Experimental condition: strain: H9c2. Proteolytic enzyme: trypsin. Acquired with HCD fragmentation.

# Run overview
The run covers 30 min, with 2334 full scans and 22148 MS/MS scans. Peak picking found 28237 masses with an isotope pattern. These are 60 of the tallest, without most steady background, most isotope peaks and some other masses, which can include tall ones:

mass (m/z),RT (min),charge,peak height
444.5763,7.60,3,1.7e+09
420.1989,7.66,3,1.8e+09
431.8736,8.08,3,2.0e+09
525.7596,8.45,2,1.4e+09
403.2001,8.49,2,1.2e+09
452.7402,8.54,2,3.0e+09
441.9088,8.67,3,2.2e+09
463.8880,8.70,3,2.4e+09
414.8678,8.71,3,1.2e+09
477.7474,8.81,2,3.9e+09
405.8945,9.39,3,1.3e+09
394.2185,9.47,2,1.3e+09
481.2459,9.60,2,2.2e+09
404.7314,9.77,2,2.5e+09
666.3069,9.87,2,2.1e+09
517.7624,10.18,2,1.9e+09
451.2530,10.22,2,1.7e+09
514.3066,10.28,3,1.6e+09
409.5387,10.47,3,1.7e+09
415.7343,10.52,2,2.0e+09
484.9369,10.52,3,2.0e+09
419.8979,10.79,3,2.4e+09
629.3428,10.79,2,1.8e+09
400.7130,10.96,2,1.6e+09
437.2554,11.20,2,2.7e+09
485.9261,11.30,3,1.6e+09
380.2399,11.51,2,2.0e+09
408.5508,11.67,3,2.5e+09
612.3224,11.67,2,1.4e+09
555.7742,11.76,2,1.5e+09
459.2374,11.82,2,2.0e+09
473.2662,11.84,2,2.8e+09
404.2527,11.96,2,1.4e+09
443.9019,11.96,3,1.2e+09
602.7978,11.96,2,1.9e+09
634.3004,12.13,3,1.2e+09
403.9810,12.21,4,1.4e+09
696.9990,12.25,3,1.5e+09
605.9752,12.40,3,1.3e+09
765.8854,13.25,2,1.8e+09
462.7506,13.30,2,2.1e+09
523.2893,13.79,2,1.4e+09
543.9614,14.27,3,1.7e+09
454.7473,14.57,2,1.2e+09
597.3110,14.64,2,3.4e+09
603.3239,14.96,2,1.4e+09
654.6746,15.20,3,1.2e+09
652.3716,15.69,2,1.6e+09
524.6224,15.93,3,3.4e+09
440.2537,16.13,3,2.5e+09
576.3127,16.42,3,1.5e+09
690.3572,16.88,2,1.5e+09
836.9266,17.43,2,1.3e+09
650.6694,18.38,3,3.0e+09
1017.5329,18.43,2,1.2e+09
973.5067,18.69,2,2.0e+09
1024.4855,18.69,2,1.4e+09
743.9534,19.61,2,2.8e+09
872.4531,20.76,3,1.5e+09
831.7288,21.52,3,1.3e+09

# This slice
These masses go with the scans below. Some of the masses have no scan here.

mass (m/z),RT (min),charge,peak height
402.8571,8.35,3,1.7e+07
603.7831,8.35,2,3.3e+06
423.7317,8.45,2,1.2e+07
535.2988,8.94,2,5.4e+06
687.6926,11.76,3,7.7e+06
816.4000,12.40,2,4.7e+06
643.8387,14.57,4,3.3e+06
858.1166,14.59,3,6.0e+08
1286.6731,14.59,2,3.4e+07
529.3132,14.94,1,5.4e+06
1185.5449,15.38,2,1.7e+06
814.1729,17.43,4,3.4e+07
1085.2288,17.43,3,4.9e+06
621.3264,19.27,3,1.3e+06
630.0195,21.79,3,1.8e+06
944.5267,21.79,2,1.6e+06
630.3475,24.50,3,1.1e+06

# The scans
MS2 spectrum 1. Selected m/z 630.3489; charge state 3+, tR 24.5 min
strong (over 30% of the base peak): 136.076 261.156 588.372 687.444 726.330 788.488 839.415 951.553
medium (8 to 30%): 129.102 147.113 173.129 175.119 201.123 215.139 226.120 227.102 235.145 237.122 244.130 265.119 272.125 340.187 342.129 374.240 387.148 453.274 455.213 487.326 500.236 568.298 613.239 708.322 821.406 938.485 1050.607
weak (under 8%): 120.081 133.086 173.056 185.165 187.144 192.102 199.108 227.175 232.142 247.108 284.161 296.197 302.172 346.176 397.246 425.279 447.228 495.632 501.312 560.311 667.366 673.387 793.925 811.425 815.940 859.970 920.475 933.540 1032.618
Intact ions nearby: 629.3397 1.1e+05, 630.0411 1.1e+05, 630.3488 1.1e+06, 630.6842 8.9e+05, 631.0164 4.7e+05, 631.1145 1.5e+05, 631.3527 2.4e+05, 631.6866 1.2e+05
Annotated peaks: {"129.102": "y1-H2O", "136.076": "immonium Y", "147.113": "y1", "173.056": "b2", "173.129": "TV-CO internal", "187.144": "TL-CO internal", "199.108": "PE-CO internal", "201.123": "TV internal", "215.139": "TL internal", "227.102": "PE internal", "227.175": "LL internal", "237.122": "YT-CO internal", "244.130": "a3", "247.108": "YT-H2O internal", "261.156": "y2", "265.119": "YT internal", "272.125": "b3", "284.161": "TVT-H2O internal", "302.172": "TVT internal", "340.187": "PEL internal", "342.129": "DPE internal", "374.240": "y3", "387.148": "b4", "453.274": "PELL internal", "455.213": "DPEL internal", "487.326": "y4", "588.372": "y5", "687.444": "y6", "708.322": "b7-H2O", "726.330": "b7", "788.488": "y7", "811.425": "a8", "821.406": "b8-H2O", "839.415": "b8", "920.475": "b9-H2O", "933.540": "y8-H2O", "938.485": "b9", "951.553": "y8", "1032.618": "y9-H2O"}
Putative peptide: N(+0.98)GVDPELLVYTVTLINK
How sure: near certain

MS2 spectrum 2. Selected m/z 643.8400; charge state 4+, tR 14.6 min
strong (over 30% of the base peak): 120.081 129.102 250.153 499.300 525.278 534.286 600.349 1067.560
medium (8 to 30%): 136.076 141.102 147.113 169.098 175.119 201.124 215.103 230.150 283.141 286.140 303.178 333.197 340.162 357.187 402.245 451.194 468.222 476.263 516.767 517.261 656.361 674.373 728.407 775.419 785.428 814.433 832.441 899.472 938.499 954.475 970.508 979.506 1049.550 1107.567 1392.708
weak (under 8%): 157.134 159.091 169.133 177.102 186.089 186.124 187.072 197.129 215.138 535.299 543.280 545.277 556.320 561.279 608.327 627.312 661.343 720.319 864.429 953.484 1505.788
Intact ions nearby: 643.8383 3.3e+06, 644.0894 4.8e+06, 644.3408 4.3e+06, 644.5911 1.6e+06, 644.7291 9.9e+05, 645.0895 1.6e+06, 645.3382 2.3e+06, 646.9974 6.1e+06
Annotated peaks: {"120.081": "immonium F", "141.102": "PA-CO internal", "169.098": "PA internal", "169.133": "PV-CO internal", "175.119": "y1", "186.089": "AN internal", "187.072": "DA internal", "197.129": "PV internal", "215.103": "VD internal", "215.138": "TI internal", "230.150": "b2", "250.153": "y4++", "283.141": "PAN internal", "286.140": "VDA internal", "303.178": "y2", "340.162": "PANG internal", "402.245": "y3", "468.222": "PANGQ internal", "499.300": "y4", "525.278": "y10-H2O++", "534.286": "y10++", "543.280": "b5-H2O", "545.277": "b10-H2O++", "600.349": "y5", "656.361": "b6-H2O", "661.343": "b12++", "674.373": "b6", "728.407": "y6", "775.419": "b7", "785.428": "y7", "814.433": "b8-H2O", "832.441": "b8", "899.472": "y8", "953.484": "y9-NH3", "970.508": "y9", "979.506": "b9", "1049.550": "y10-H2O", "1067.560": "y10", "1107.567": "b10", "1392.708": "b13", "1505.788": "b14"}
Putative peptide: TKTETITGFQVDAIPANGQTPVQR
How sure: near certain

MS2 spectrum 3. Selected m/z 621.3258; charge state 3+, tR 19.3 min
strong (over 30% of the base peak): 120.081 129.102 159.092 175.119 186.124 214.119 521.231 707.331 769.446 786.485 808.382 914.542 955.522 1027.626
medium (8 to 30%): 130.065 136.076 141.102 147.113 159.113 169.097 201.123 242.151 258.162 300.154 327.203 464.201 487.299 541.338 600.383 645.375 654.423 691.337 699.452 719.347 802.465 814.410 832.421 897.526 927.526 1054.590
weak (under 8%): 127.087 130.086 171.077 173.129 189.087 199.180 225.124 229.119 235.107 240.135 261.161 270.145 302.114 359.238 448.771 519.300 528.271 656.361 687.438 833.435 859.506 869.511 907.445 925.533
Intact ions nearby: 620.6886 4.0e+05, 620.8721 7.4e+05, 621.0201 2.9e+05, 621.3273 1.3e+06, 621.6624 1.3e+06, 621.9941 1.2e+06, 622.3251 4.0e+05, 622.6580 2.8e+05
Annotated peaks: {"159.092": "immonium W", "175.119": "y1", "300.154": "IDA internal", "521.231": "y5", "541.338": "b5", "654.423": "b6", "707.331": "y7", "769.446": "b7", "808.382": "y8", "907.445": "y9", "927.526": "a8", "955.522": "b8", "1054.590": "b9"}
Putative peptide: KIDALLDWVTSVGSSDR
How sure: near certain

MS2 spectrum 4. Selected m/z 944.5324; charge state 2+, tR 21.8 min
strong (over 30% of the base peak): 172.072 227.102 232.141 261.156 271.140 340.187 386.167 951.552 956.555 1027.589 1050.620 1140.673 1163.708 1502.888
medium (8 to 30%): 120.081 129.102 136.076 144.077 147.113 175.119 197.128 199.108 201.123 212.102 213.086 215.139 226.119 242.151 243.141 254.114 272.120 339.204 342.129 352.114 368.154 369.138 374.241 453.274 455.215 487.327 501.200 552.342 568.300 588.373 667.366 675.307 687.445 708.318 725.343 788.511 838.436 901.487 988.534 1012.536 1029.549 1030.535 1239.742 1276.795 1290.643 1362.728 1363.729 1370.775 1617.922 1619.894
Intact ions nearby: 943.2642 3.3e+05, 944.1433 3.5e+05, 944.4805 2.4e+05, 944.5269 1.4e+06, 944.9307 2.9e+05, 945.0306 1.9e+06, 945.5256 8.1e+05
Against scan 1, the neutral mass is about 0.97 Da lighter. Recurring here: that scan's y1, y2, y3, y4, y5, y6 and y8. Moved by the same mass: scan 1's b4 to 386.167, b7 to 725.343, b8 to 838.436.
Annotated peaks: {"129.102": "y1-H2O", "136.076": "immonium Y", "144.077": "a2", "147.113": "y1", "172.072": "b2", "197.128": "TL-H2O internal", "199.108": "PE-CO internal", "201.123": "TV internal", "213.086": "DP internal", "215.139": "TL internal", "227.102": "PE internal", "254.114": "b3-NH3", "261.156": "y2", "271.140": "b3", "340.187": "PEL internal", "342.129": "DPE internal", "368.154": "b4-H2O", "369.138": "b4-NH3", "374.241": "y3", "386.167": "b4", "453.274": "PELL internal", "455.215": "DPEL internal", "487.327": "y4", "552.342": "PELLV internal", "588.373": "y5", "687.445": "y6", "708.318": "b7-NH3", "725.343": "b7", "838.436": "b8", "951.552": "y8", "1050.620": "y9", "1163.708": "y10", "1276.795": "y11", "1502.888": "y13", "1617.922": "y14"}
Putative peptide: NGVDPELLVYTVTLINK
How sure: very likely

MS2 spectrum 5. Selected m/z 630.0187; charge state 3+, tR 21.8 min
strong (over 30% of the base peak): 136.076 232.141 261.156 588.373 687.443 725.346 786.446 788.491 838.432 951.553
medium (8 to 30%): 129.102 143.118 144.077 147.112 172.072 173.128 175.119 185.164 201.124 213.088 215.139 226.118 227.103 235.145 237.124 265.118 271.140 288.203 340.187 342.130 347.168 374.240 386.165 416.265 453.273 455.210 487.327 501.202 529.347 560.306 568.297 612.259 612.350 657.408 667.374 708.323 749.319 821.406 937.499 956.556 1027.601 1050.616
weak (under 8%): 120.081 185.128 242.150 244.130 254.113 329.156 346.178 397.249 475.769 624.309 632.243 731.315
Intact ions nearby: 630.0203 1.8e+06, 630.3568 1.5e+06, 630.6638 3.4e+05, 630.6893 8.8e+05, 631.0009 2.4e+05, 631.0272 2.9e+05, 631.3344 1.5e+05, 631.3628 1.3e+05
Same neutral mass as scan 4, at another charge and at about the same time. Shared peaks include that scan's y1, y2, y3, y4, y5, y6, y8 and y9.
Annotated peaks: {"129.102": "y1-H2O", "136.076": "immonium Y", "144.077": "a2", "147.112": "y1", "172.072": "b2", "173.128": "TV-CO internal", "201.124": "TV internal", "213.088": "DP internal", "215.139": "TL internal", "227.103": "PE internal", "237.124": "YT-CO internal", "244.130": "y2-NH3", "254.113": "b3-NH3", "261.156": "y2", "265.118": "YT internal", "271.140": "b3", "340.187": "PEL internal", "342.130": "DPE internal", "374.240": "y3", "386.165": "b4", "453.273": "PELL internal", "455.210": "DPEL internal", "487.327": "y4", "588.373": "y5", "612.259": "b6", "687.443": "y6", "708.323": "b7-NH3", "725.346": "b7", "788.491": "y7", "821.406": "b8-NH3", "838.432": "b8", "937.499": "b9", "951.553": "y8", "1050.616": "y9"}
Putative peptide: NGVDPELLVYTVTLINK
How sure: near certain

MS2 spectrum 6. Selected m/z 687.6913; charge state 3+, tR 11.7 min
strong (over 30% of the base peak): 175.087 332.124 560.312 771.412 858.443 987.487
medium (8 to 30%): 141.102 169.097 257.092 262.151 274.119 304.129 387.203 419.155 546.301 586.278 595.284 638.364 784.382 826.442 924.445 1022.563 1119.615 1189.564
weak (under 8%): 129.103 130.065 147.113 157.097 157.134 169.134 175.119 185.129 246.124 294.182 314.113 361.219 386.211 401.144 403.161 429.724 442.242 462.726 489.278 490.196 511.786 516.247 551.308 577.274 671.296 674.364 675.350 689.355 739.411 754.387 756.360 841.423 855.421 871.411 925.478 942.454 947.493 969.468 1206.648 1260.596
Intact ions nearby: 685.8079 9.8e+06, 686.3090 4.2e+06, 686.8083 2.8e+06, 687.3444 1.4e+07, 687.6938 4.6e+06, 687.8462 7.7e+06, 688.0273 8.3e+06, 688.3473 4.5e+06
Annotated peaks: {"129.103": "y1-H2O", "141.102": "a2", "147.113": "y1", "169.097": "b2", "262.151": "y5-H2O++", "294.182": "PPV internal", "442.242": "y4", "511.786": "y10++", "551.308": "y11-H2O++", "560.312": "y11++", "638.364": "y6", "671.296": "b8", "739.411": "y7", "784.382": "b9", "826.442": "y8", "855.421": "b10", "924.445": "b11-H2O", "942.454": "b11", "1022.563": "y10", "1119.615": "y11", "1206.648": "y12"}
Putative peptide: APPGSSSSIASPPVSTPVTGHK
How sure: near certain

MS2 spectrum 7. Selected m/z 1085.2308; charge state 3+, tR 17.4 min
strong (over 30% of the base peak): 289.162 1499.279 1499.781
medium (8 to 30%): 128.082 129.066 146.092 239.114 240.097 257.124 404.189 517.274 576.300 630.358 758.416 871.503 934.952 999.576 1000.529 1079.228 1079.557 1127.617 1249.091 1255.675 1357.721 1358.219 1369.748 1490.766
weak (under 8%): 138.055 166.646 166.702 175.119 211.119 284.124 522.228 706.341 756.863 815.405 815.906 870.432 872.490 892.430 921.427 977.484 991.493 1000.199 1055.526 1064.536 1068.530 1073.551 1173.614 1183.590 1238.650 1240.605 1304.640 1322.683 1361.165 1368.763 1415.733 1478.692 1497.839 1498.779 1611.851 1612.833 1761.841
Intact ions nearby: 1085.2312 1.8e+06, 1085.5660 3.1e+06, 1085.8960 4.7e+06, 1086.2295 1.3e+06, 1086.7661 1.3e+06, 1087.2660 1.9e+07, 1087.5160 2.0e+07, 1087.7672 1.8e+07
Annotated peaks: {"175.119": "y1", "239.114": "b2-H2O", "240.097": "b2-NH3", "257.124": "b2", "284.124": "PAD internal", "289.162": "y2", "404.189": "y3", "517.274": "y4", "522.228": "b5-H2O", "630.358": "y5", "706.341": "b14-NH3++", "756.863": "b15-NH3++", "758.416": "y6", "870.432": "b17-NH3++", "871.503": "y7", "892.430": "b9-NH3", "934.952": "b18-NH3++", "991.493": "b19-NH3++", "1055.526": "b20-NH3++", "1079.228": "parent-H2O+++", "1079.557": "parent-NH3+++", "1127.617": "y9", "1238.650": "y10-NH3", "1255.675": "y10", "1357.721": "y24++", "1358.219": "y24++ M+1", "1368.763": "y11", "1490.766": "y27-NH3++", "1499.279": "y27++", "1499.781": "y27++ M+1", "1611.851": "y13"}
Putative peptide: QQPADAAARPGVHETLNEIQQQLQLLDNR
How sure: near certain

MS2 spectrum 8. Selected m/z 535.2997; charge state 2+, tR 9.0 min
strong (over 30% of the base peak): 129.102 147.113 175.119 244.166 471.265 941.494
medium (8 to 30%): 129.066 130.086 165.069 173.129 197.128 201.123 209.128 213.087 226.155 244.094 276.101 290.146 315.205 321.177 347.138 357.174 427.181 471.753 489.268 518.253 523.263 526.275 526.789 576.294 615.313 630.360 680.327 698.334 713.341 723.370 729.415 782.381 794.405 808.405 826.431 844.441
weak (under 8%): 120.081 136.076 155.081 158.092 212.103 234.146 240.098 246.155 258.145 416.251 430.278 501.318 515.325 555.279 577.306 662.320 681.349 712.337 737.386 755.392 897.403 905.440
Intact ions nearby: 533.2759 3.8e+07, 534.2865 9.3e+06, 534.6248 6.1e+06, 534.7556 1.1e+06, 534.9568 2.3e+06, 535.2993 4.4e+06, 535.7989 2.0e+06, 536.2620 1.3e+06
Annotated peaks: {"129.102": "y1-H2O", "130.086": "y1-NH3", "147.113": "y1", "209.128": "b2-NH3", "226.155": "b2", "244.166": "y2", "315.205": "y3", "416.251": "y4", "427.181": "PDVD internal", "515.325": "y5", "526.789": "parent-NH3++", "555.279": "b5", "729.415": "y7", "737.386": "b7-H2O", "755.392": "b7", "826.431": "b8", "844.441": "y8", "941.494": "y9"}
Putative peptide: KPDVDVTAPK
How sure: near certain
Probably co-isolated: M(+15.99)QAFSPASSK/2 at m/z 535.25, with y2 234.146, b2 276.101, y3 321.177, b3 347.138, y5 489.268, y7 723.370, y8 794.405

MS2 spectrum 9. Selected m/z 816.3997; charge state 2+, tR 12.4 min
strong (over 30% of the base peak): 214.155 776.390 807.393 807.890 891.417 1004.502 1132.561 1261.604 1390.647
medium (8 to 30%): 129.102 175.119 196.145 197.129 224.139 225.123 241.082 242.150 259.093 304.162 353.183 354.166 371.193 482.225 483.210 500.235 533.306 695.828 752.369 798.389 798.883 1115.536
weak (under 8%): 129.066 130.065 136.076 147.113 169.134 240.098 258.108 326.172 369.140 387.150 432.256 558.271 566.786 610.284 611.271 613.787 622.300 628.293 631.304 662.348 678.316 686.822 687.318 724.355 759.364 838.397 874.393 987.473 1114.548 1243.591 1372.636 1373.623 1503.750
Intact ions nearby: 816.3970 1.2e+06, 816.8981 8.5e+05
Annotated peaks: {"175.119": "y1", "214.155": "a2", "224.139": "b2-H2O", "225.123": "b2-NH3", "240.098": "EQ-H2O internal", "242.150": "b2", "258.108": "EQ internal", "353.183": "b3-H2O", "354.166": "b3-NH3", "369.140": "EEQ-H2O internal", "371.193": "b3", "387.150": "EEQ internal", "482.225": "b4-H2O", "483.210": "b4-NH3", "500.235": "b4", "558.271": "y9-NH3++", "566.786": "y9++", "610.284": "b5-H2O", "611.271": "b5-NH3", "622.300": "y10-H2O++", "628.293": "b5", "631.304": "y10++", "686.822": "y11-H2O++", "687.318": "y11-NH3++", "695.828": "y11++", "724.355": "b6-NH3", "752.369": "y12++", "807.393": "parent-H2O++", "807.890": "parent-NH3++", "874.393": "y7-NH3", "891.417": "y7", "987.473": "y8-NH3", "1004.502": "y8", "1114.548": "y9-H2O", "1115.536": "y9-NH3", "1132.561": "y9", "1243.591": "y10-H2O", "1261.604": "y10", "1372.636": "y11-H2O", "1373.623": "y11-NH3", "1390.647": "y11", "1503.750": "y12"}
Putative peptide: QLEEQLHTFTETR
How sure: very likely

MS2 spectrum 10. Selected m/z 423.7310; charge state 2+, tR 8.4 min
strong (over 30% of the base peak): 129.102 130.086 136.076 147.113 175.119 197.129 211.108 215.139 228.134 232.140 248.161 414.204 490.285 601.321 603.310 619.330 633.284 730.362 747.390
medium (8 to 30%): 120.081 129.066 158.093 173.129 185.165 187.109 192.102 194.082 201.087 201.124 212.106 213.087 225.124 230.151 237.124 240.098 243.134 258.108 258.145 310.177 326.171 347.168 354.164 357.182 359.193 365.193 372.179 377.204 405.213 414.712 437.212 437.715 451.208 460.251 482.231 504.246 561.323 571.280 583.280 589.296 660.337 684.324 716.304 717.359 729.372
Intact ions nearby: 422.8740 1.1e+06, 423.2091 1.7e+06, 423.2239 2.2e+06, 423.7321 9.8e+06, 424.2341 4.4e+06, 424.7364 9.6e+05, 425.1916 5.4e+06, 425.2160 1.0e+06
Annotated peaks: {"129.102": "y1-H2O", "130.086": "y1-NH3", "147.113": "y1", "211.108": "b2-NH3", "215.139": "EL-CO internal", "225.124": "EL-H2O internal", "228.134": "b2", "230.151": "y2-H2O", "240.098": "QE-H2O internal", "243.134": "EL internal", "248.161": "y2", "258.108": "QE internal", "354.164": "ELE-H2O internal", "359.193": "y3-H2O", "365.193": "y6-H2O++", "372.179": "ELE internal", "377.204": "y3", "490.285": "y4", "601.321": "y5-H2O", "619.330": "y5", "729.372": "y6-H2O", "730.362": "y6-NH3", "747.390": "y6"}
Putative peptide: VQELETK
How sure: near certain

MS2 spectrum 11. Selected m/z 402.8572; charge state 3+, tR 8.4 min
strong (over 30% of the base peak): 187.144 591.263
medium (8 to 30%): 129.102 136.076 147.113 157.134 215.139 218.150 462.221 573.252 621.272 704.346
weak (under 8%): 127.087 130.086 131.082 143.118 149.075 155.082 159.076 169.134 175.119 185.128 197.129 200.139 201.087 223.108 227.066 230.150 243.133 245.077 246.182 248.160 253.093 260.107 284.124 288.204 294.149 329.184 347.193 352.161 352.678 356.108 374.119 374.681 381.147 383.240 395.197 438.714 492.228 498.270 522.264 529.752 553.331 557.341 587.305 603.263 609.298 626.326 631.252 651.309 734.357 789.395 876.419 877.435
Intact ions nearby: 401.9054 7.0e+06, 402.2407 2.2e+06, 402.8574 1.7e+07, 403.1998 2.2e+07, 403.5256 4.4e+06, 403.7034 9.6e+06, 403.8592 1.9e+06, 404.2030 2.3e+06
Annotated peaks: {"129.102": "y1-H2O", "130.086": "y1-NH3", "136.076": "immonium Y", "147.113": "y1", "246.182": "y2", "260.107": "b2", "383.240": "y3", "395.197": "y6++", "438.714": "y7++", "498.270": "y4", "529.752": "y9-NH3++", "609.298": "y5-NH3", "626.326": "y5", "789.395": "y6", "876.419": "y7"}
Putative peptide: MQASYQDHVK
How sure: near certain
Probably co-isolated: TLEDEAK/2 at m/z 403.20, with b2 215.139, y2 218.150, y3 347.193, y4 462.221, y5 591.263, y6 704.346

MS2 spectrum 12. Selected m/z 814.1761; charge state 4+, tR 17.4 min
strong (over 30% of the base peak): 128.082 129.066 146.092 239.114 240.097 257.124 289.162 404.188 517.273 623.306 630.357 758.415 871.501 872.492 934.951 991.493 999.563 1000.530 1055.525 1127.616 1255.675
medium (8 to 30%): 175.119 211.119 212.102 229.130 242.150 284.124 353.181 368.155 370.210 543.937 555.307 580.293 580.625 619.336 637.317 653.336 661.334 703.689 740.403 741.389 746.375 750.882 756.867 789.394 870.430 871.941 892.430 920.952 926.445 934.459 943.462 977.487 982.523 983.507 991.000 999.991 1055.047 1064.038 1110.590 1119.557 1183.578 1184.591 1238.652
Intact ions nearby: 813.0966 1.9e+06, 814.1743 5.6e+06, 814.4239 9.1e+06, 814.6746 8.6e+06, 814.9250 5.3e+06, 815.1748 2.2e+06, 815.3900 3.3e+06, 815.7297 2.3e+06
Same neutral mass as scan 7, in a different charge state and at about the same time. The peaks in common include that scan's y2, y3, y4, y5, y6, y7, y9 and y10.
Annotated peaks: {"175.119": "y1", "229.130": "a2", "239.114": "b2-H2O", "240.097": "b2-NH3", "242.150": "IQ internal", "257.124": "b2", "284.124": "PAD internal", "289.162": "y2", "368.155": "HET internal", "370.210": "IQQ internal", "404.188": "y3", "517.273": "y4", "555.307": "y9-H2O++", "619.336": "y10-H2O++", "630.357": "y5", "740.403": "y6-H2O", "741.389": "y6-NH3", "756.867": "b15-NH3++", "758.415": "y6", "870.430": "b17-NH3++", "871.501": "y7", "892.430": "b9-NH3", "934.459": "b18-H2O++", "934.951": "b18-NH3++", "943.462": "b18++", "982.523": "y8-NH3", "991.000": "b19-H2O++", "991.493": "b19-NH3++", "999.563": "y8", "1055.525": "b20-NH3++", "1064.038": "b20++", "1110.590": "y9-NH3", "1119.557": "b21-NH3++", "1127.616": "y9", "1183.578": "b22-NH3++", "1238.652": "y10-NH3", "1255.675": "y10"}
Putative peptide: QQPADAAARPGVHETLNEIQQQLQLLDNR
How sure: very likely

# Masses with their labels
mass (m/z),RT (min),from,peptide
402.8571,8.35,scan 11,MQASYQDHVK
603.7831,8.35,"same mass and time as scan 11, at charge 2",MQASYQDHVK
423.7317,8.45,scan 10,VQELETK
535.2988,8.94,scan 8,KPDVDVTAPK
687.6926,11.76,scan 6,APPGSSSSIASPPVSTPVTGHK
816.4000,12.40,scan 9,QLEEQLHTFTETR
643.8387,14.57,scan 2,TKTETITGFQVDAIPANGQTPVQR
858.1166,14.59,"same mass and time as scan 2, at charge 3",TKTETITGFQVDAIPANGQTPVQR
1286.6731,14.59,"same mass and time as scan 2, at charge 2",TKTETITGFQVDAIPANGQTPVQR
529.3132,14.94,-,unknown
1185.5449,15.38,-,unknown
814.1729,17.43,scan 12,QQPADAAARPGVHETLNEIQQQLQLLDNR
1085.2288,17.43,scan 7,QQPADAAARPGVHETLNEIQQQLQLLDNR
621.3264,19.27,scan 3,KIDALLDWVTSVGSSDR
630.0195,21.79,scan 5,NGVDPELLVYTVTLINK
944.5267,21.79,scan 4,NGVDPELLVYTVTLINK
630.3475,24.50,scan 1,N(+0.98)GVDPELLVYTVTLINK